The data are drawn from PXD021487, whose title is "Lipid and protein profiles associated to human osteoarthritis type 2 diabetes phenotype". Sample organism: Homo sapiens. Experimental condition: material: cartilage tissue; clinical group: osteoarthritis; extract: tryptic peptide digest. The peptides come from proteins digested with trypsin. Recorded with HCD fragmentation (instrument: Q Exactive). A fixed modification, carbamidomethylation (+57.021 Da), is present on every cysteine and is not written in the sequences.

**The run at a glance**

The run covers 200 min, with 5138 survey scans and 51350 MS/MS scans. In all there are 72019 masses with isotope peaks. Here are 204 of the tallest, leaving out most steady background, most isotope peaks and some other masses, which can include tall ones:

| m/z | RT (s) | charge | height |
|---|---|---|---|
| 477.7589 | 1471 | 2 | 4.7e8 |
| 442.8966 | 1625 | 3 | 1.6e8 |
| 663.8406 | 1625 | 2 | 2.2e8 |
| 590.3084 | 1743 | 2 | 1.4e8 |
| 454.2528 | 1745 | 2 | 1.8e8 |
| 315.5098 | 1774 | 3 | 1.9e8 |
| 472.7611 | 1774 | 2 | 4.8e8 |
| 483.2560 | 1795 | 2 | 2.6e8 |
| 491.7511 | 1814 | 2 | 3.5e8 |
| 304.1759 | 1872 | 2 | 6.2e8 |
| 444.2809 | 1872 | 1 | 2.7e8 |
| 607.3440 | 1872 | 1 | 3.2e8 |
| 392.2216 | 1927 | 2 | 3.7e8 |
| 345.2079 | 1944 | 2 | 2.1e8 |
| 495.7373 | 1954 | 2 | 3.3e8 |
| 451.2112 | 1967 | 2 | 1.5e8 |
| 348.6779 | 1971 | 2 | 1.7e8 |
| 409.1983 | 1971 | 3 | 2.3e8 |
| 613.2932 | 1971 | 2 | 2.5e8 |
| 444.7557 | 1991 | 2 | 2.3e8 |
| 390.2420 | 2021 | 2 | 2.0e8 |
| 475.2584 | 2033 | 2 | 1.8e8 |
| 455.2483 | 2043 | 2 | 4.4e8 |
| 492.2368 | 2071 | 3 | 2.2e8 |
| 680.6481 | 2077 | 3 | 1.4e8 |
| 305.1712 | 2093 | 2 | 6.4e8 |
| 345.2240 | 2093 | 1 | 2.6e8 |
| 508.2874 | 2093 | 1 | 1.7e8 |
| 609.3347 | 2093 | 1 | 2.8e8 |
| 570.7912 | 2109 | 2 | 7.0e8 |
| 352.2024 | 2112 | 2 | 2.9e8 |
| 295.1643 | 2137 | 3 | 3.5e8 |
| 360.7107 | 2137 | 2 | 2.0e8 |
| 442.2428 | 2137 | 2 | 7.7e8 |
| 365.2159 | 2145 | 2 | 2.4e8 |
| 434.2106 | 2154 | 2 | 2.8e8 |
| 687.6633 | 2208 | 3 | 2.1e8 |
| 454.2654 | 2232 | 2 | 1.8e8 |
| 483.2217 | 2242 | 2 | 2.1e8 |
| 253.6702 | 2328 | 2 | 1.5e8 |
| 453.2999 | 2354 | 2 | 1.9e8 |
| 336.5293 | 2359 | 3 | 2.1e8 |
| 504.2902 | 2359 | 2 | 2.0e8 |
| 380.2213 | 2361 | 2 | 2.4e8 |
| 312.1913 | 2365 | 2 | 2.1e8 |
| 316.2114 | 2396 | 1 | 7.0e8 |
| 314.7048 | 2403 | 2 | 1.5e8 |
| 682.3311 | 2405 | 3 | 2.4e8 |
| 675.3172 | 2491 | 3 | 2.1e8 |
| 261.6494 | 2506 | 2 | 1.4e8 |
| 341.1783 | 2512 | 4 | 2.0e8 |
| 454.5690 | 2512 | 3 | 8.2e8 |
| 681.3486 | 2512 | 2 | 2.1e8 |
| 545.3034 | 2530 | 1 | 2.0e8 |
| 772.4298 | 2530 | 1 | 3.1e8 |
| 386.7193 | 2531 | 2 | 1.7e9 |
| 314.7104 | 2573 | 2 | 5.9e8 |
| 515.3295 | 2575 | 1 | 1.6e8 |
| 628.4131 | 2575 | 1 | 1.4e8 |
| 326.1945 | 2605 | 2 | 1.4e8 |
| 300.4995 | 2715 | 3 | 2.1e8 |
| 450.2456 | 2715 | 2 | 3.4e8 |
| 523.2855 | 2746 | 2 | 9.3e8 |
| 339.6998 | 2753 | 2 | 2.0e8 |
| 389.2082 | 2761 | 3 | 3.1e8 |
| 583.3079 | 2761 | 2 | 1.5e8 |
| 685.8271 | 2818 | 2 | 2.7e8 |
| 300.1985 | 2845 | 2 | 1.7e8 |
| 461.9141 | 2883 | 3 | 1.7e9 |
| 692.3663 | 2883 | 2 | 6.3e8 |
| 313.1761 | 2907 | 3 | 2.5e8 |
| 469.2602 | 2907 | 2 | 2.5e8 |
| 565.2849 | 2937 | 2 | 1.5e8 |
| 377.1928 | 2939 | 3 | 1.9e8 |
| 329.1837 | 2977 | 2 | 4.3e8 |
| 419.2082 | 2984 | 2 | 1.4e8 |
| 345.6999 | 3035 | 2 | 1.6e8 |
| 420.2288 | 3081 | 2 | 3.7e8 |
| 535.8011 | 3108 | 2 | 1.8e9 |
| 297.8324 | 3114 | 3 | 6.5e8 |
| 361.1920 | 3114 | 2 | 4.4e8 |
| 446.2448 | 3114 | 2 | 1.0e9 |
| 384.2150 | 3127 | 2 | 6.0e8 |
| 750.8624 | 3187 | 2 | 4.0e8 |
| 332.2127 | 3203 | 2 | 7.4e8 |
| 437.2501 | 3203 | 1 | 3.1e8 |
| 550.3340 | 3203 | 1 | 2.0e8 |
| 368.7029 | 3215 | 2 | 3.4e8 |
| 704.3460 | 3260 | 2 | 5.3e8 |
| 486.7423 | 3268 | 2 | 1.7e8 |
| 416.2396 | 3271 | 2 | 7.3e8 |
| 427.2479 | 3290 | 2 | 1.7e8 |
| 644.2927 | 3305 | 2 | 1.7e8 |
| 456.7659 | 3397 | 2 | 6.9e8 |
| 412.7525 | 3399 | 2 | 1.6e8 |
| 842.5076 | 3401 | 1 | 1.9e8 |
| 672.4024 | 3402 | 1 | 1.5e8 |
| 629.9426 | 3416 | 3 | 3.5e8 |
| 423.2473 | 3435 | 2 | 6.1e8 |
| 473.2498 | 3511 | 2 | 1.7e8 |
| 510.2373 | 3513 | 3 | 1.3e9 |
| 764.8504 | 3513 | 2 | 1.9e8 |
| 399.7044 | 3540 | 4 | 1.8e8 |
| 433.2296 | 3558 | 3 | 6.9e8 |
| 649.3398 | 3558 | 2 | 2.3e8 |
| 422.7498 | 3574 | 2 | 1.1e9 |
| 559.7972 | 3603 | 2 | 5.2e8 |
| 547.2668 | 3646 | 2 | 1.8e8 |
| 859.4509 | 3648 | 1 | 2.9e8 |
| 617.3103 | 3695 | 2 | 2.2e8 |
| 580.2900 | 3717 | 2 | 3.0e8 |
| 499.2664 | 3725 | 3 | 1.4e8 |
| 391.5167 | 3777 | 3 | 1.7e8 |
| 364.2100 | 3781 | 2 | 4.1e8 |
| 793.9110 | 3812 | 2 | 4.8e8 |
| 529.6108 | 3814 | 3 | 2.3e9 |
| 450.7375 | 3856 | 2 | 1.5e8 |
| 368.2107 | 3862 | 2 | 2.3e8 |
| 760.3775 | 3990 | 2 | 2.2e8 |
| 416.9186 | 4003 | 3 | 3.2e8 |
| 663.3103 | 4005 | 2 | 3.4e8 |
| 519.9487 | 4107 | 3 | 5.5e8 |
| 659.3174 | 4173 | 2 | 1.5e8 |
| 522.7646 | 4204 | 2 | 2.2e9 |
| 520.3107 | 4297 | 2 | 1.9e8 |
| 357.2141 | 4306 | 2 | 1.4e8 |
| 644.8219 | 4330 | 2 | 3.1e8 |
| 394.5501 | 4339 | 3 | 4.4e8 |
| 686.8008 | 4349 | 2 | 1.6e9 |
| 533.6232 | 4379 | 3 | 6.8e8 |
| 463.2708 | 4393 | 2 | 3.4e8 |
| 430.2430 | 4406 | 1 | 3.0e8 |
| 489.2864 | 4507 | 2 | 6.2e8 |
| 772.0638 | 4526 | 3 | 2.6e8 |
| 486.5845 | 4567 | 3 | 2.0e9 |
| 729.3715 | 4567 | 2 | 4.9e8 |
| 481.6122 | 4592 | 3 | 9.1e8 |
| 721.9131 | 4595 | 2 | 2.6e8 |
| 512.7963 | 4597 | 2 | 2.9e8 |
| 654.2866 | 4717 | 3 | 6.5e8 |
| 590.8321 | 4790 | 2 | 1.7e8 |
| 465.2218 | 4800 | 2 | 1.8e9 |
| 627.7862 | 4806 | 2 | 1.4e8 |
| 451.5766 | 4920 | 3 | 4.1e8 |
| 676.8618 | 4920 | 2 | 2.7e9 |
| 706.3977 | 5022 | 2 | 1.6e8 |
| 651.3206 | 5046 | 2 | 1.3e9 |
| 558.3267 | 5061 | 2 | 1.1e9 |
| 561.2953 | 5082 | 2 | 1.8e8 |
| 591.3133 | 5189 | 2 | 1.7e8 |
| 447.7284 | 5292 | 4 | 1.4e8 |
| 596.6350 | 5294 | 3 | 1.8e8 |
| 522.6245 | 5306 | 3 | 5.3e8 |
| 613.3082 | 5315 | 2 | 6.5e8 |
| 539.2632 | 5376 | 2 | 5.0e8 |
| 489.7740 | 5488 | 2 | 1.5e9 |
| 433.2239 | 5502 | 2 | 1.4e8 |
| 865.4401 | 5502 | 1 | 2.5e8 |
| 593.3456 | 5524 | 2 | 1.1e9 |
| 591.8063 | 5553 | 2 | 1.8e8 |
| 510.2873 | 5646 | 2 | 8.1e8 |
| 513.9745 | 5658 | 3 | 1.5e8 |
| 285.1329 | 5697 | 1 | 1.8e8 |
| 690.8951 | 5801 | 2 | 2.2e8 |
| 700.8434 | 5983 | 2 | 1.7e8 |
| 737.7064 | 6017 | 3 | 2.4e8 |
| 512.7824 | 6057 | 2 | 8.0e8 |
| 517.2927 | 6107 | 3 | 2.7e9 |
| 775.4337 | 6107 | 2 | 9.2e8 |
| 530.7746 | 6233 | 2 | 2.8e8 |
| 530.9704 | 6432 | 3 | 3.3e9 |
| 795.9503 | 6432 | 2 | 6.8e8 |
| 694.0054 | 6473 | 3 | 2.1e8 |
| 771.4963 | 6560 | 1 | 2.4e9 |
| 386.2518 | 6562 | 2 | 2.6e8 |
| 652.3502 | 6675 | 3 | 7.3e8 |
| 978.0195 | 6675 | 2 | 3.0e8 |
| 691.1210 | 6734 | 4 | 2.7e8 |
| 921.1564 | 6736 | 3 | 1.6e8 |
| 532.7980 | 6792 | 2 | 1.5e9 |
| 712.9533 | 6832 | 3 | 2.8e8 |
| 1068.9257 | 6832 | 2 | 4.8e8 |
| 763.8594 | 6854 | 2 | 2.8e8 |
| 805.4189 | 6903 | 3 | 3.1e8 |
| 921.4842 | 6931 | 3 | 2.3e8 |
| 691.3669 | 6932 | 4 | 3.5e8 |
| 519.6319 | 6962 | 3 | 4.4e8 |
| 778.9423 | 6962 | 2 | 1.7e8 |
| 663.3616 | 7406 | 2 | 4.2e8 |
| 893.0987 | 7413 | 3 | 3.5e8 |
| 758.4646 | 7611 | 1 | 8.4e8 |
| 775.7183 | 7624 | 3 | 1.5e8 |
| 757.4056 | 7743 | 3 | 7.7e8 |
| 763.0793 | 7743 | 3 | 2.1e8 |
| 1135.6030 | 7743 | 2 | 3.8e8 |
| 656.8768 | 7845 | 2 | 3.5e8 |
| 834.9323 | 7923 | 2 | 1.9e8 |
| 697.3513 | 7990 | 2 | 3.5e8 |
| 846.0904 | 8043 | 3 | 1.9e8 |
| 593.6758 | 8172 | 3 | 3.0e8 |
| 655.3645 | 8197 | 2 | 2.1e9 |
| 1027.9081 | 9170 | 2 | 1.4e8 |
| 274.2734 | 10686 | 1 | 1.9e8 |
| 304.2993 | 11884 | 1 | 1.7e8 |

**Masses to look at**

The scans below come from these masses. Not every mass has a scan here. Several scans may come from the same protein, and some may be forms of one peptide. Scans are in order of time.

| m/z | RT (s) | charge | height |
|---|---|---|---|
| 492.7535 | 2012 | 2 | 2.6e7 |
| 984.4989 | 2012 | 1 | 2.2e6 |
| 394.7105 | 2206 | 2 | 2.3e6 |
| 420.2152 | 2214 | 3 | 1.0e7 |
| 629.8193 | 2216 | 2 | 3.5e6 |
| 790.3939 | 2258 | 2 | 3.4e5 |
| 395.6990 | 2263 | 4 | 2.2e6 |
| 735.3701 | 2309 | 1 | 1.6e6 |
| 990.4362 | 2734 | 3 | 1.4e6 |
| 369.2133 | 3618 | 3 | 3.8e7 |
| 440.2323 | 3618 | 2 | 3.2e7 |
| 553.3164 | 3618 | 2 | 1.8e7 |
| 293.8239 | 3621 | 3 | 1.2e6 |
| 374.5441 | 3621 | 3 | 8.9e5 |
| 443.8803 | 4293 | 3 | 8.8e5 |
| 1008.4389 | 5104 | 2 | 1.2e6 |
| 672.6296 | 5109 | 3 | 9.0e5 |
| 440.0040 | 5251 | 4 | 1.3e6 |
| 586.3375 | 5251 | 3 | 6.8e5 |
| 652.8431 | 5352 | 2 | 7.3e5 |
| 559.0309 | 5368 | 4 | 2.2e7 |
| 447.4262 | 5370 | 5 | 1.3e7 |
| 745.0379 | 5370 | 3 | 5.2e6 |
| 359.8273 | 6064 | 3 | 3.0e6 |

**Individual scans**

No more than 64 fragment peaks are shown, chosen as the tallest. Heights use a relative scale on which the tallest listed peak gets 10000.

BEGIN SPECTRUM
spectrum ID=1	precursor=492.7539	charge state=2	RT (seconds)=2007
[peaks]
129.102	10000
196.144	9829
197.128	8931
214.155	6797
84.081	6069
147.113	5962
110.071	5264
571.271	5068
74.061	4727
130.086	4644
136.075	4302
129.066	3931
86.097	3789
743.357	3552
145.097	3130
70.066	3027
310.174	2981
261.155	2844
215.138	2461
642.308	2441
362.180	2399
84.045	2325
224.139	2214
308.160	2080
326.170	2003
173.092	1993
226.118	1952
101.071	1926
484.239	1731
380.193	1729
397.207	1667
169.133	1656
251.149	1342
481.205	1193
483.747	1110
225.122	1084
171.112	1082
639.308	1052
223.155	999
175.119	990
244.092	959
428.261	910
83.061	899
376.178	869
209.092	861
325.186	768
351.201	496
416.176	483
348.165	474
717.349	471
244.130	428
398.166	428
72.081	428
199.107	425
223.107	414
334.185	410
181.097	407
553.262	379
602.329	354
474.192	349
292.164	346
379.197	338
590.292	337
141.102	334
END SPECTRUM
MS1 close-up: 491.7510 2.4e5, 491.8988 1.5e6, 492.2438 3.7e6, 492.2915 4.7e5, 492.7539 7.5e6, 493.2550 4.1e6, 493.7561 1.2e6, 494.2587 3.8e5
Match: QITASSSYK (prob. 0.99)
Fragment annotation: 147.113: y1, 310.174: y2, 397.207: y3, 484.239: y4, 571.271: y5, 642.308: y6, 743.357: y7, 129.102: y1-H2O, 130.086: y1-NH3, 292.164: y2-H2O, 379.197: y3-H2O, 553.262: y5-H2O, 224.139: b2-H2O, 225.122: b2-NH3, 325.186: b3-H2O, 326.170: b3-NH3, 101.071: a1, 214.155: a2, 483.747: precursor-H2O(2+), 74.061: T immonium, 84.045: Q-NH3 immonium, 84.081: K-NH3 immonium, 86.097: L/I immonium, 136.075: Y immonium

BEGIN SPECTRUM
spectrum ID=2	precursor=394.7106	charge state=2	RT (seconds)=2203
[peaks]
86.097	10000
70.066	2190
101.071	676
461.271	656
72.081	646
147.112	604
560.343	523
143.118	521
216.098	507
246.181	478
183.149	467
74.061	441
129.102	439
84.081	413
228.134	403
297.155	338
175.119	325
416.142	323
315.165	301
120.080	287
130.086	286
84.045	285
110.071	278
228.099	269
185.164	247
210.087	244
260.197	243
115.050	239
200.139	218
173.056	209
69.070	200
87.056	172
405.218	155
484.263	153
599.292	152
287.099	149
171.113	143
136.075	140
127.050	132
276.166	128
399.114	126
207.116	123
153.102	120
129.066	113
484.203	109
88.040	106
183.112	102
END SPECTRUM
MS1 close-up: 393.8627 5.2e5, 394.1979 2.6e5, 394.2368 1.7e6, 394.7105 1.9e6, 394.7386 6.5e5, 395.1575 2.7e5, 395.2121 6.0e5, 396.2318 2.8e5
Match: TPESNIK (prob. 0.80) or something else (prob. 0.20)
Fragment annotation: 147.112: y1, 260.197: y2, 461.271: y4, 129.102: y1-H2O, 130.086: y1-NH3, 74.061: a1, 171.113: a2, 200.139: internal NI-CO, 228.134: internal NI, 297.155: internal SNI-H2O, 315.165: internal SNI, 70.066: P immonium, 84.045: E-H2O immonium, 84.081: K-NH3 immonium, 86.097: L/I immonium, 87.056: N immonium

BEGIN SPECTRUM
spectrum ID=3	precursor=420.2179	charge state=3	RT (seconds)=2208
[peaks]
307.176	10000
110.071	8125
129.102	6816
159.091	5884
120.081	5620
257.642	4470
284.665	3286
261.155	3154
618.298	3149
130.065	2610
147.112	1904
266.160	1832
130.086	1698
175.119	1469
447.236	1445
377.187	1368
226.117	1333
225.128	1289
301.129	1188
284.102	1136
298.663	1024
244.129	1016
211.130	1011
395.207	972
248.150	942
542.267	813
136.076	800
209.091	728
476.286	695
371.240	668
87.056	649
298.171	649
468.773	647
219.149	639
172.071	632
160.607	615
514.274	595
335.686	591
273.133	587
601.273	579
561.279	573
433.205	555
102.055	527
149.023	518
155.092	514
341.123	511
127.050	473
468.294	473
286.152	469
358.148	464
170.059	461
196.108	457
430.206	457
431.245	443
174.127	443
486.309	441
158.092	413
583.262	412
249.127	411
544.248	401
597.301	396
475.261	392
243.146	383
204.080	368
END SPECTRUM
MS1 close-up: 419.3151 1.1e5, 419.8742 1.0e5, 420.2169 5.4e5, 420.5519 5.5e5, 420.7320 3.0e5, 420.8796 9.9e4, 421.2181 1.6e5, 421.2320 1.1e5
Match: HKEFVGNWNK (prob. 0.90)
Fragment annotation: 147.112: y1, 261.155: y2, 447.236: y3, 561.279: y4, 618.298: y5, 266.160: b2, 395.207: b3, 542.267: b4, 129.102: y1-H2O, 130.086: y1-NH3, 243.146: y2-H2O, 244.129: y2-NH3, 430.206: y3-NH3, 544.248: y4-NH3, 601.273: y5-NH3, 248.150: b2-H2O, 377.187: b3-H2O, 514.274: a4, 172.071: internal GN, 273.133: internal NW-CO, 301.129: internal NW, 358.148: internal GNW, 433.205: internal EFVG, 87.056: N immonium, 102.055: E immonium, 110.071: H immonium, 120.081: F immonium, 159.091: W immonium

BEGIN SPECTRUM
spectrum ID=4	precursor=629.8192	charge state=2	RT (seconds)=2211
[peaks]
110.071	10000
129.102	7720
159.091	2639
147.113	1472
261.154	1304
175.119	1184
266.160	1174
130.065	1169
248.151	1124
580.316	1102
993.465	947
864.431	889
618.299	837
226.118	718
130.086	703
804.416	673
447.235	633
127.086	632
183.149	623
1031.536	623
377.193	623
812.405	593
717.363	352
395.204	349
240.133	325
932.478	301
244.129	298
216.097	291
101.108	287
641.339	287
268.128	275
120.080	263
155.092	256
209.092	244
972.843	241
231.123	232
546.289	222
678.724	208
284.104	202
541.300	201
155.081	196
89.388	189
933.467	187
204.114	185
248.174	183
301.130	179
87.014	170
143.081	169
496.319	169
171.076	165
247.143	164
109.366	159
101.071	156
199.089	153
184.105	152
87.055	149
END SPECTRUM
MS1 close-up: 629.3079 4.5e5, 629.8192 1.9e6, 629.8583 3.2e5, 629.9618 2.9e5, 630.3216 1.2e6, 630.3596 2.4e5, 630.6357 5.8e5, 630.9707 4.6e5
Same neutral mass as scan 3, at another charge and at about the same time. Shared peaks include scan 3's b2, b3, y1, y2, y3 and y5.
Match: HKEFVGNWNK (prob. 0.99)
Fragment annotation: 147.113: y1, 261.154: y2, 447.235: y3, 618.299: y5, 717.363: y6, 864.431: y7, 993.465: y8, 266.160: b2, 395.204: b3, 641.339: b5, 812.405: b7, 129.102: y1-H2O, 130.086: y1-NH3, 244.129: y2-NH3, 248.151: b2-H2O, 377.193: b3-H2O, 247.143: internal FV, 301.130: internal NW, 87.055: N immonium, 101.108: K immonium, 110.071: H immonium, 120.080: F immonium, 159.091: W immonium

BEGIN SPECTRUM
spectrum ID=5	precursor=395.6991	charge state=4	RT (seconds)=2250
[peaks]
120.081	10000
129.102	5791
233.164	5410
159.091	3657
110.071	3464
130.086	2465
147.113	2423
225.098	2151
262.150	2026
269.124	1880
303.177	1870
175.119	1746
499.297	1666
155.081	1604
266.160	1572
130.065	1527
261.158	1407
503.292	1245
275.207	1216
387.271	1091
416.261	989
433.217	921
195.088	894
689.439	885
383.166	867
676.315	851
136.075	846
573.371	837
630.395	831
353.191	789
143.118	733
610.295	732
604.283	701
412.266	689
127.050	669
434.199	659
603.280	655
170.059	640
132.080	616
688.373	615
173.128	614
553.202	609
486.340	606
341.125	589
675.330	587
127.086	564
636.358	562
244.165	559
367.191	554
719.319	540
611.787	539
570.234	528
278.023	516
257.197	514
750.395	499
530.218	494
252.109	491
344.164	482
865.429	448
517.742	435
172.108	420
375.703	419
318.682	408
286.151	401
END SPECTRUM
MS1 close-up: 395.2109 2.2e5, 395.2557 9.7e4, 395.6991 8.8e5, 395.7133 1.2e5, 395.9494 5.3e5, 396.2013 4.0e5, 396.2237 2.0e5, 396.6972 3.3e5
Match: IFPGNWDNHSHKK (prob. 0.99)
Fragment annotation: 147.113: y1, 275.207: y2, 412.266: y3, 499.297: y4, 636.358: y5, 318.682: y5(2+), 750.395: y6, 375.703: y6(2+), 865.429: y7, 433.217: y7(2+), 611.787: y10(2+), 261.158: b2, 129.102: y1-H2O, 130.086: y1-NH3, 257.197: y2-H2O, 367.191: y6-NH3(2+), 517.742: y8-NH3(2+), 603.280: y10-NH3(2+), 233.164: a2, 127.086: internal PG-CO, 155.081: internal PG, 225.098: internal HS, 252.109: internal NH, 266.160: internal HK, 269.124: internal PGN, 353.191: internal SHK, 110.071: H immonium, 120.081: F immonium, 159.091: W immonium
Likely interfering peptide: CGSVLVR, 2+, precursor 395.72. Ions: 175.119: y1, 387.271: y3, 486.340: y4, 573.371: y5, 630.395: y6

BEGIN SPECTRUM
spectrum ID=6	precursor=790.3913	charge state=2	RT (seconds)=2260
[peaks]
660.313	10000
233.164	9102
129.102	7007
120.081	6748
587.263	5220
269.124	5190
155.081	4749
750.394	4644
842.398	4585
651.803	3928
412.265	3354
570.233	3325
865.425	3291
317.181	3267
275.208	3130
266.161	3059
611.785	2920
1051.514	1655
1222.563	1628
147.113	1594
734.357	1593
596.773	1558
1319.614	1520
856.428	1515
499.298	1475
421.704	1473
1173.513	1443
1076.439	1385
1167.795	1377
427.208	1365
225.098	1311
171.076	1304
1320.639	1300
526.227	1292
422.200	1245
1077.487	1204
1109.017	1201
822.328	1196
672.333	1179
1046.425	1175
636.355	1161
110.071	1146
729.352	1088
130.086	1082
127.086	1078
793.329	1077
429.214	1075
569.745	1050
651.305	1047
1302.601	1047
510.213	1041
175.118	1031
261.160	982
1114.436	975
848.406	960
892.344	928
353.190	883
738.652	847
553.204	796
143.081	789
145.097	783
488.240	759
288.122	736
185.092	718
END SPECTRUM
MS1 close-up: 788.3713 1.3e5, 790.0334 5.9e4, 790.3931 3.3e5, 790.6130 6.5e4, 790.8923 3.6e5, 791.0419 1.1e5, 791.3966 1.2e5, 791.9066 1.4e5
Same neutral mass as scan 5, in a different charge state and at about the same time. The peaks in common include that scan's y1, y2, y3, y4, y5, y6, y7 and y10(2+).
Match: IFPGNWDNHSHKK (prob. 0.99)
Fragment annotation: 147.113: y1, 275.208: y2, 412.265: y3, 499.298: y4, 636.355: y5, 750.394: y6, 865.425: y7, 1051.514: y8, 1222.563: y10, 611.785: y10(2+), 1319.614: y11, 660.313: y11(2+), 261.160: b2, 129.102: y1-H2O, 130.086: y1-NH3, 848.406: y7-NH3, 1302.601: y11-NH3, 651.305: y11-H2O(2+), 651.803: y11-NH3(2+), 233.164: a2, 127.086: internal PG-CO, 155.081: internal PG, 225.098: internal HS, 266.161: internal HK, 269.124: internal PGN, 353.190: internal SHK, 110.071: H immonium, 120.081: F immonium

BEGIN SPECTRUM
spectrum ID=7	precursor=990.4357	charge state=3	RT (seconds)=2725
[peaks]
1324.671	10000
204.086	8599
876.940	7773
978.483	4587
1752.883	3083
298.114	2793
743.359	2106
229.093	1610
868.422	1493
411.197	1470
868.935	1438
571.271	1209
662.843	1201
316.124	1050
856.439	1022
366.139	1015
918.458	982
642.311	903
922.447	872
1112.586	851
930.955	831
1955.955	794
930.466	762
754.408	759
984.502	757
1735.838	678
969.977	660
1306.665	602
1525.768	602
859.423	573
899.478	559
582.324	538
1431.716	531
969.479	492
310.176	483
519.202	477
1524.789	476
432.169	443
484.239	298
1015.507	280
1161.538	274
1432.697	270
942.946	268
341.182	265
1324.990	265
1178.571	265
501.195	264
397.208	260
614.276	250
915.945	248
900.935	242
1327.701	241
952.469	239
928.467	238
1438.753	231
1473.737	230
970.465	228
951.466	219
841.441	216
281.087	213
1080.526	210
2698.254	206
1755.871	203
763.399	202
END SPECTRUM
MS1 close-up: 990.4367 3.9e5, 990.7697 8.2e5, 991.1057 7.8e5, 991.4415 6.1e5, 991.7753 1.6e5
Match: N(HexNAc2Hex5)NSIPDKQITASSSYK (prob. 0.90)
Fragment annotation: 310.176: y2, 397.208: y3, 484.239: y4, 571.271: y5, 642.311: y6, 743.359: y7, 856.439: y8, 984.502: y9, 1112.586: y10, 1324.671: y12, 662.843: y12(2+), 1524.789: y14, 229.093: b2, 316.124: b3, 1306.665: y12-H2O, 298.114: b3-H2O, 411.197: b4-H2O, 204.086: HexNAc, 366.139: HexHexNAc, 876.940: Y0(2+), 978.483: Y1(2+), 1752.883: Y0, 1955.955: Y1, 341.182: internal PDK, 582.324: internal PDKQI

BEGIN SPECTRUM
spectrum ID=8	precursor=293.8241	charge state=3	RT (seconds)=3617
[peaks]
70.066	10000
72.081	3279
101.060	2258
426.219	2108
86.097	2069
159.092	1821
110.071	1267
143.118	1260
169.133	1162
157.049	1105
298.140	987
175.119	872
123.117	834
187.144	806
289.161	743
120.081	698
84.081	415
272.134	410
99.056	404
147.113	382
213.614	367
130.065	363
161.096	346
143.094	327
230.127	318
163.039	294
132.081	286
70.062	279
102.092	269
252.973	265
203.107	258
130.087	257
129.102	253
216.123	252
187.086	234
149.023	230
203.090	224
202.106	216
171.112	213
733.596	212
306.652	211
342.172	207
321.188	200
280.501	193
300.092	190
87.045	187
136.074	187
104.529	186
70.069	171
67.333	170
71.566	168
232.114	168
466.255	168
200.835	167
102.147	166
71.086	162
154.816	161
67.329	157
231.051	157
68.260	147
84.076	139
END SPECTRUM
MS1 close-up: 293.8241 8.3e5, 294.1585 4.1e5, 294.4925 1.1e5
Match: PVAWHNR (prob. 0.95)
Fragment annotation: 175.119: y1, 289.161: y2, 426.219: y3, 213.614: y3(2+), 306.652: y4(2+), 342.172: y5(2+), 272.134: y2-NH3, 298.140: y4-NH3(2+), 169.133: a2, 143.118: internal VA-CO, 171.112: internal VA, 70.066: P immonium, 72.081: V immonium, 110.071: H immonium, 159.092: W immonium

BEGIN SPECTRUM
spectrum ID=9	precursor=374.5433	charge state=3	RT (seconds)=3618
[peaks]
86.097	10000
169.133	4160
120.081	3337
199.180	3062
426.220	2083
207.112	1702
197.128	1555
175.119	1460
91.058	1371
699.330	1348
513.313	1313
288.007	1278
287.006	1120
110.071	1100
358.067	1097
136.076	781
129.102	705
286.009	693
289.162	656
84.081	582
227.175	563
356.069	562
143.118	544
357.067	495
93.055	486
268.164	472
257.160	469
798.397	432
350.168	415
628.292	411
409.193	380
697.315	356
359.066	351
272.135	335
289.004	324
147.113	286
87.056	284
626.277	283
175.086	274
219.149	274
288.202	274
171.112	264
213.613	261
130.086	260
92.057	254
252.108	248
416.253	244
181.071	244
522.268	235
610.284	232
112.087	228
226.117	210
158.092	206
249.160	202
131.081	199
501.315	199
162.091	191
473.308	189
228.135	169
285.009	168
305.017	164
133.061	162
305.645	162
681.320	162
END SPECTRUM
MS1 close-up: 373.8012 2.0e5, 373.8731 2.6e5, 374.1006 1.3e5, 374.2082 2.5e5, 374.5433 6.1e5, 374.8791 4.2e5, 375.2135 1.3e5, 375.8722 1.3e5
Against scan 8, this peptide measures about 242.16 Da heavier. The two peak together, so the shorter may have broken off the longer in the ion source. Recurring here: scan 8's y1, y2, y3 and y3(2+).
Match: ILPVAW(ox)HNR (prob. 0.90)
Fragment annotation: 175.119: y1, 289.162: y2, 426.220: y3, 213.613: y3(2+), 628.292: y4, 699.330: y5, 350.168: y5(2+), 798.397: y6, 227.175: b2, 158.092: y1-NH3, 272.135: y2-NH3, 409.193: y3-NH3, 610.284: y4-H2O, 199.180: a2, 143.118: internal VA-CO, 169.133: internal PV-CO, 171.112: internal VA, 197.128: internal PV, 252.108: internal HN, 268.164: internal PVA, 86.097: L/I immonium, 87.056: N immonium, 110.071: H immonium, 112.087: R-NH3 immonium

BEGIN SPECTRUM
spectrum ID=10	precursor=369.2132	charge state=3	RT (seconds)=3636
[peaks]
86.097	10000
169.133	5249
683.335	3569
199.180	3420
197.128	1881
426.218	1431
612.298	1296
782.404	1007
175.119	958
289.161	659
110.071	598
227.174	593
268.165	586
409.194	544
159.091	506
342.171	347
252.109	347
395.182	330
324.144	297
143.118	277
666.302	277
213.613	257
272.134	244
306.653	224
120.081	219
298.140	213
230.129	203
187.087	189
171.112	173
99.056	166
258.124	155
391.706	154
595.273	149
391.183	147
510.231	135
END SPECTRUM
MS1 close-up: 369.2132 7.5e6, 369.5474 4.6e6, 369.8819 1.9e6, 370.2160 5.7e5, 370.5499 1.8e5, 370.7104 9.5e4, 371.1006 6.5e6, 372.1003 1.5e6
Relative to scan 9, the neutral mass is about 15.99 Da lighter. Shared peaks include that scan's b2, y1, y2, y3 and y3(2+). Moved by the same mass, divided by the ion's charge: that scan's y4 to 612.298, y5 to 683.335, y5(2+) to 342.171, y6 to 782.404.
Match: ILPVAWHNR (prob. 0.99)
Fragment annotation: 175.119: y1, 289.161: y2, 426.218: y3, 213.613: y3(2+), 612.298: y4, 306.653: y4(2+), 683.335: y5, 342.171: y5(2+), 782.404: y6, 391.706: y6(2+), 227.174: b2, 272.134: y2-NH3, 409.194: y3-NH3, 595.273: y4-NH3, 298.140: y4-NH3(2+), 666.302: y5-NH3, 199.180: a2, 143.118: internal VA-CO, 169.133: internal PV-CO, 171.112: internal VA, 197.128: internal PV, 230.129: internal AW-CO, 252.109: internal HN, 258.124: internal AW, 268.165: internal PVA, 324.144: internal WH, 395.182: internal AWH, 86.097: L/I immonium, 110.071: H immonium, 159.091: W immonium

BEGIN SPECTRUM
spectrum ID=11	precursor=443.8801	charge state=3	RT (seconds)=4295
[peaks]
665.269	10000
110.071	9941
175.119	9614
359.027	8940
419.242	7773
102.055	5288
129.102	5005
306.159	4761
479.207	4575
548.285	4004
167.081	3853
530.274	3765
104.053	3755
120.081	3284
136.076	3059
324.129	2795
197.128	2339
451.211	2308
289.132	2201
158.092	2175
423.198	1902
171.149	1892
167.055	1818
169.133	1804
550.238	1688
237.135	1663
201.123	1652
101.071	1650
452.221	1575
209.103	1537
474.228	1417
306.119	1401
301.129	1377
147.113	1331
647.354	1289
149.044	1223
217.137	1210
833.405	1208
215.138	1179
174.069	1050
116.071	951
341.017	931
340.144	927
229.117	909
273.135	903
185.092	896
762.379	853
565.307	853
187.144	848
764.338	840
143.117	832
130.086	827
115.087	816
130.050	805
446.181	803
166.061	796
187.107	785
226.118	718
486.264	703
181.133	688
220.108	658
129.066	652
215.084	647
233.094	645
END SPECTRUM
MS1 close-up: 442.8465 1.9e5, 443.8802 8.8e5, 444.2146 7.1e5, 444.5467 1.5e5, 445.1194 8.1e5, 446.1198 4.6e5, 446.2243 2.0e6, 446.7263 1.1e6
Match: EMVHADVELMR (prob. 0.99)
Fragment annotation: 175.119: y1, 306.159: y2, 419.242: y3, 548.285: y4, 647.354: y5, 762.379: y6, 158.092: y1-NH3, 289.132: y2-NH3, 530.274: y4-H2O, 479.207: b4-H2O, 550.238: b5-H2O, 665.269: b6-H2O, 764.338: b7-H2O, 102.055: a1, 233.094: a2, 201.123: internal VE-CO, 209.103: internal HA, 229.117: internal VE, 237.135: internal VH, 324.129: internal HAD, 423.198: internal VHAD, 104.053: M immonium, 110.071: H immonium

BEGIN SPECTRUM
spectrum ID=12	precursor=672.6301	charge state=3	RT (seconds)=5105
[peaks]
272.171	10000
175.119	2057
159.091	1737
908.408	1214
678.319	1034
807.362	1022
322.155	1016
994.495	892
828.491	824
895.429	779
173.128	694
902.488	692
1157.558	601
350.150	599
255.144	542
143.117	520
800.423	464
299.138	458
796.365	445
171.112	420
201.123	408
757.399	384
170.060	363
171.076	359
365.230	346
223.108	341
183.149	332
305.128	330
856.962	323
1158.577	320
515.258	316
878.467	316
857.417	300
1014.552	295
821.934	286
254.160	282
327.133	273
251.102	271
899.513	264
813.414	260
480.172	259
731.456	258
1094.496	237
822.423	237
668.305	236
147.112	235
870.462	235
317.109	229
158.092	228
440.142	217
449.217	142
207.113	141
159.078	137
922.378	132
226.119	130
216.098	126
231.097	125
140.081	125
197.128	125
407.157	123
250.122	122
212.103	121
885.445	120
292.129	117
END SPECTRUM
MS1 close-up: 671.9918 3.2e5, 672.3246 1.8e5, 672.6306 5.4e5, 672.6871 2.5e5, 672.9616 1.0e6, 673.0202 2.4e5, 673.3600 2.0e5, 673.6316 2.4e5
Match: VAYSNDSANWTEYQDPR (prob. 0.99)
Fragment annotation: 175.119: y1, 272.171: y2, 515.258: y4, 678.319: y5, 807.362: y6, 908.408: y7, 1094.496: y8, 171.112: b2, 158.092: y1-NH3, 254.160: y2-H2O, 255.144: y2-NH3, 143.117: a2, 159.078: internal SA, 223.108: internal YS-CO, 231.097: internal TE, 251.102: internal YS, 292.129: internal YQ, 317.109: internal SND, 407.157: internal YQD, 480.172: internal YSND, 159.091: W immonium

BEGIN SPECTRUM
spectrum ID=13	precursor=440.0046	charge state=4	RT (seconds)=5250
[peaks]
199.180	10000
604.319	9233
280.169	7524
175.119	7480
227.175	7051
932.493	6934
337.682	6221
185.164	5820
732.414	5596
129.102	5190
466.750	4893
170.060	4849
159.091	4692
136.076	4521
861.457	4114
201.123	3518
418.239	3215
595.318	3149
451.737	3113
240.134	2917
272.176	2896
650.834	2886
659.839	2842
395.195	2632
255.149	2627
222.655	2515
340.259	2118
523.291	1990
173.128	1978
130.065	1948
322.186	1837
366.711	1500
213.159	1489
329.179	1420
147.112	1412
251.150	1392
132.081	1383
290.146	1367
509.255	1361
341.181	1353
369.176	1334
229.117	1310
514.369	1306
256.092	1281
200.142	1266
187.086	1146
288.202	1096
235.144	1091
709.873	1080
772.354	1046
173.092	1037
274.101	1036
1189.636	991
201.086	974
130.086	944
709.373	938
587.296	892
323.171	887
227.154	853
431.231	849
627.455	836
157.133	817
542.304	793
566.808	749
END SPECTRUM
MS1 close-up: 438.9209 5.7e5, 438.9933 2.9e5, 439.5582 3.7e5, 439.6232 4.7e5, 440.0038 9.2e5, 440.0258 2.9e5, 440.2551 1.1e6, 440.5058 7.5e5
Match: LLLVEGSIAEKWKDR (prob. 0.99)
Fragment annotation: 175.119: y1, 290.146: y2, 418.239: y3, 604.319: y4, 732.414: y5, 366.711: y5(2+), 861.457: y6, 431.231: y6(2+), 932.493: y7, 466.750: y7(2+), 523.291: y8(2+), 566.808: y9(2+), 1189.636: y10, 595.318: y10(2+), 659.839: y11(2+), 709.373: y12(2+), 227.175: b2, 340.259: b3, 587.296: y4-NH3, 650.834: y11-H2O(2+), 199.180: a2, 173.092: internal AE-CO, 173.128: internal SI-CO, 185.164: internal LV-CO, 201.086: internal AE, 201.123: internal SI, 213.159: internal LV, 229.117: internal VE, 256.092: internal EGS-H2O, 274.101: internal EGS, 329.179: internal AEK, 159.091: W immonium, 709.873: y12(2+) 13C

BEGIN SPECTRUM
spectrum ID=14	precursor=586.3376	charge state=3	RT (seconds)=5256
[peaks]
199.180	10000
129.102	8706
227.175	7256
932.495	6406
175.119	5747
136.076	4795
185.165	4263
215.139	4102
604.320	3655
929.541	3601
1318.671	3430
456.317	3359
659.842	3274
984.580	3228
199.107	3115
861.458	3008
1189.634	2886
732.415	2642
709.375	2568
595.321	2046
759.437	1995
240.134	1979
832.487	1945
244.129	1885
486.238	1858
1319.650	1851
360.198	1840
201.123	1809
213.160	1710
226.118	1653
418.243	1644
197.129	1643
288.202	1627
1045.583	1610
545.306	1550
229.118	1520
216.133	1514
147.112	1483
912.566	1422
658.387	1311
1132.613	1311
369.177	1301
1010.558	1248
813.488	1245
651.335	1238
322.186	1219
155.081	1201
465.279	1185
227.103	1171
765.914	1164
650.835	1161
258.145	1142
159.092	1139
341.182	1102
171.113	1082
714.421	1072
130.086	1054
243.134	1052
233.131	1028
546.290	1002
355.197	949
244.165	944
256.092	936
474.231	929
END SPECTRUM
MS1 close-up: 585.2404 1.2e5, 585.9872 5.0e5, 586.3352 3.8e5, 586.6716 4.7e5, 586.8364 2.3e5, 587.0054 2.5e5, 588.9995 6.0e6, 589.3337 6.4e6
The same neutral mass as scan 13, in a different charge state and at about the same time. The peaks in common include that scan's y4, y5, y6, y7, y10, y10(2+), y11(2+) and y12(2+).
Match: LLLVEGSIAEKWKDR (prob. 0.99)
Fragment annotation: 175.119: y1, 418.243: y3, 604.320: y4, 732.415: y5, 861.458: y6, 932.495: y7, 1045.583: y8, 1132.613: y9, 1189.634: y10, 595.321: y10(2+), 1318.671: y11, 659.842: y11(2+), 709.375: y12(2+), 765.914: y13(2+), 227.175: b2, 650.835: y11-H2O(2+), 199.180: a2, 185.165: internal LV-CO, 201.123: internal SI, 213.160: internal LV, 216.133: internal KD-CO, 229.118: internal VE, 240.134: internal EK-H2O, 244.129: internal KD, 258.145: internal EK, 159.092: W immonium, 651.335: y11-H2O(2+) 13C

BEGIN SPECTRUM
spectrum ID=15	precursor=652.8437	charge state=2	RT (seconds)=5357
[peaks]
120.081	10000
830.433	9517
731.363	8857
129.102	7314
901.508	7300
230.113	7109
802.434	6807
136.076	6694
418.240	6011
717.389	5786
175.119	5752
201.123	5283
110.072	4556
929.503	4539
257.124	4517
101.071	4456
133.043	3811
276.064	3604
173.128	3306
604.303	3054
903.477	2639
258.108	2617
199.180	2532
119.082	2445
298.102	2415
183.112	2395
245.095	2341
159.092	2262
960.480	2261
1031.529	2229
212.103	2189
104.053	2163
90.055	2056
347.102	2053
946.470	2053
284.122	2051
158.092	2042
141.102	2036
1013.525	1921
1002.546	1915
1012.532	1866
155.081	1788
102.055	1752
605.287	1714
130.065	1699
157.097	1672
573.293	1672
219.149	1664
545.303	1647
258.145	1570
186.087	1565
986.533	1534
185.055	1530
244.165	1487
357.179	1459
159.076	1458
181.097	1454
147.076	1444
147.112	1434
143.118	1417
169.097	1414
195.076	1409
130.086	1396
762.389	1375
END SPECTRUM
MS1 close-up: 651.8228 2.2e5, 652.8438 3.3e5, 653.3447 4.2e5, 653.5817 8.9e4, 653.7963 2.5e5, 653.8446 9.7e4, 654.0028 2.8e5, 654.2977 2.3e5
Match: RMWVTGVVTQGA (prob. 0.99)
Fragment annotation: 90.055: y1, 147.076: y2, 573.293: b4, 731.363: b6, 830.433: b7, 929.503: b8, 257.124: y3-H2O, 258.108: y3-NH3, 357.179: b6-H2O(2+), 1012.532: b9-H2O, 1013.525: b9-NH3, 545.303: a4, 802.434: a7, 901.508: a8, 258.145: internal VTG, 101.071: Q immonium, 104.053: M immonium, 159.092: W immonium

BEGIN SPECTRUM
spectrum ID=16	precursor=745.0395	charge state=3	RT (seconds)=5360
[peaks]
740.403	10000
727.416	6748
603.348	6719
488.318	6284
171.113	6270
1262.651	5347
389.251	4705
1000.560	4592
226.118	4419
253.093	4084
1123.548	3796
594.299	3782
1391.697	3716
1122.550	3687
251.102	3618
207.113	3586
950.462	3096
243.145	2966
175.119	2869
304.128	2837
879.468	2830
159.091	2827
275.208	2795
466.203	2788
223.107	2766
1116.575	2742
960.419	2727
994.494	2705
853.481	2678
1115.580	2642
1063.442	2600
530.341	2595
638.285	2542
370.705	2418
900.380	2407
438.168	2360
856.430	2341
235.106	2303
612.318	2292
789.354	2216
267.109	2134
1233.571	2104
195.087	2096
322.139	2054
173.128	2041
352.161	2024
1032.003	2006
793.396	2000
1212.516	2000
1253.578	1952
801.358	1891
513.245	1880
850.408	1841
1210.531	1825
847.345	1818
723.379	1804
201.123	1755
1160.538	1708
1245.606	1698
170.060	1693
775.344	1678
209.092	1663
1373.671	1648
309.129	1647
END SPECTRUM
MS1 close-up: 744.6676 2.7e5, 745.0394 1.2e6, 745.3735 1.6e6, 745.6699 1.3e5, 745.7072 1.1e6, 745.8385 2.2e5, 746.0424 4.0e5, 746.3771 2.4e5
Match: VAYSLNGHEFDFIHDVNKK (prob. 0.99)
Fragment annotation: 275.208: y2, 389.251: y3, 488.318: y4, 603.348: y5, 740.403: y6, 370.705: y6(2+), 853.481: y7, 1000.560: y8, 1115.580: y9, 1262.651: y10, 1391.697: y11, 793.396: y13(2+), 850.408: y14(2+), 950.462: y16(2+), 1032.003: y17(2+), 171.113: b2, 1233.571: b11, 723.379: y6-NH3, 1245.606: y10-NH3, 1373.671: y11-H2O, 304.128: internal AYS-H2O, 309.129: internal NGH, 322.139: internal AYS, 352.161: internal HDV, 466.203: internal HDVN, 513.245: internal DFIH, 1116.575: y9 13C

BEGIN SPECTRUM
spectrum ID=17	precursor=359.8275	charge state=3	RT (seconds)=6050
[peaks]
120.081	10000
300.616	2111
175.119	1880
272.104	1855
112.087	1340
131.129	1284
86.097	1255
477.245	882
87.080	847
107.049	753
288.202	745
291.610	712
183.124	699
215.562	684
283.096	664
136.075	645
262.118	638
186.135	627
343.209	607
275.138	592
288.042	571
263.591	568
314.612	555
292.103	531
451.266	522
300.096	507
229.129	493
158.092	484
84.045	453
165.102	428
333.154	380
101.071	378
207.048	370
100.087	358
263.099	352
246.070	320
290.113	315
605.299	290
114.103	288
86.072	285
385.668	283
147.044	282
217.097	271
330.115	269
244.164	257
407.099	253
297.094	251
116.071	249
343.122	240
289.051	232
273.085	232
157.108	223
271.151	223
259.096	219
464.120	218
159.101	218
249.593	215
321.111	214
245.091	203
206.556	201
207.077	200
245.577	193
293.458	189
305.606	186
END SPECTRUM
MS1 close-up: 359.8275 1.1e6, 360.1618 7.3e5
Match: EEEEEKER (prob. 0.70) or something else (prob. 0.30)
Fragment annotation: 175.119: y1, 259.096: b2, 157.108: y1-H2O, 158.092: y1-NH3, 84.045: E-H2O immonium, 112.087: R-NH3 immonium

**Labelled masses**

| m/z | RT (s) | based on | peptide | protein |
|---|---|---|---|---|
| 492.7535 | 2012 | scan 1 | QITASSSYK | MFGE8 |
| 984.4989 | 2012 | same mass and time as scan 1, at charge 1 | QITASSSYK | MFGE8 |
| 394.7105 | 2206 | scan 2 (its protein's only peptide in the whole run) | TPESNIK (uncertain) | ELP4, if the peptide is right (rests on one peptide) |
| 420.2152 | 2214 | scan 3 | HKEFVGNWNK | MFGE8 |
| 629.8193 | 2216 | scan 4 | HKEFVGNWNK | MFGE8 |
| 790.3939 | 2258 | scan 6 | IFPGNWDNHSHKK | MFGE8 |
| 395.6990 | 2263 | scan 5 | IFPGNWDNHSHKK | MFGE8 |
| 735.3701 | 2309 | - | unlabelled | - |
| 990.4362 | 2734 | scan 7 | N(HexNAc2Hex5)NSIPDKQITASSSYK | MFGE8 |
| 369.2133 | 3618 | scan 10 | ILPVAWHNR | MFGE8 |
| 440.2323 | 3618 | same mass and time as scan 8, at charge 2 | PVAWHNR | MFGE8 |
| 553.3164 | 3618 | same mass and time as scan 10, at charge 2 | ILPVAWHNR | MFGE8 |
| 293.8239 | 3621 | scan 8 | PVAWHNR | MFGE8 |
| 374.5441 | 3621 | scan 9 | ILPVAW(ox)HNR | MFGE8 |
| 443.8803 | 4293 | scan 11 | EMVHADVELMR | GMDS |
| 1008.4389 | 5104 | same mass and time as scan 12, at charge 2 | VAYSNDSANWTEYQDPR | MFGE8 |
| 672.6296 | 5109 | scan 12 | VAYSNDSANWTEYQDPR | MFGE8 |
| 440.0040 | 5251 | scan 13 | LLLVEGSIAEKWKDR | FRZB |
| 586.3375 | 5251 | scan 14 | LLLVEGSIAEKWKDR | FRZB |
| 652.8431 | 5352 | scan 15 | RMWVTGVVTQGA | MFGE8 |
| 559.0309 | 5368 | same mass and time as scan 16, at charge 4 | VAYSLNGHEFDFIHDVNKK | MFGE8 |
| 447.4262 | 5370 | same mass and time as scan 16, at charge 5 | VAYSLNGHEFDFIHDVNKK | MFGE8 |
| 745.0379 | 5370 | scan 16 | VAYSLNGHEFDFIHDVNKK | MFGE8 |
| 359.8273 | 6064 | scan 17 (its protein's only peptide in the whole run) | EEEEEKER (uncertain) | CACNA1C, if the peptide is right (rests on one peptide) |

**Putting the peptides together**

- Scans 1, 3, 4, 5, 6, 7, 8, 9, 10, 12, 15 and 16: 9 peptides of Lactadherin (MFGE8, Q08431). These scans cover residues 135-146, 160-188, 238-253, 321-337, 343-355 and 369-377 of its 387 residues.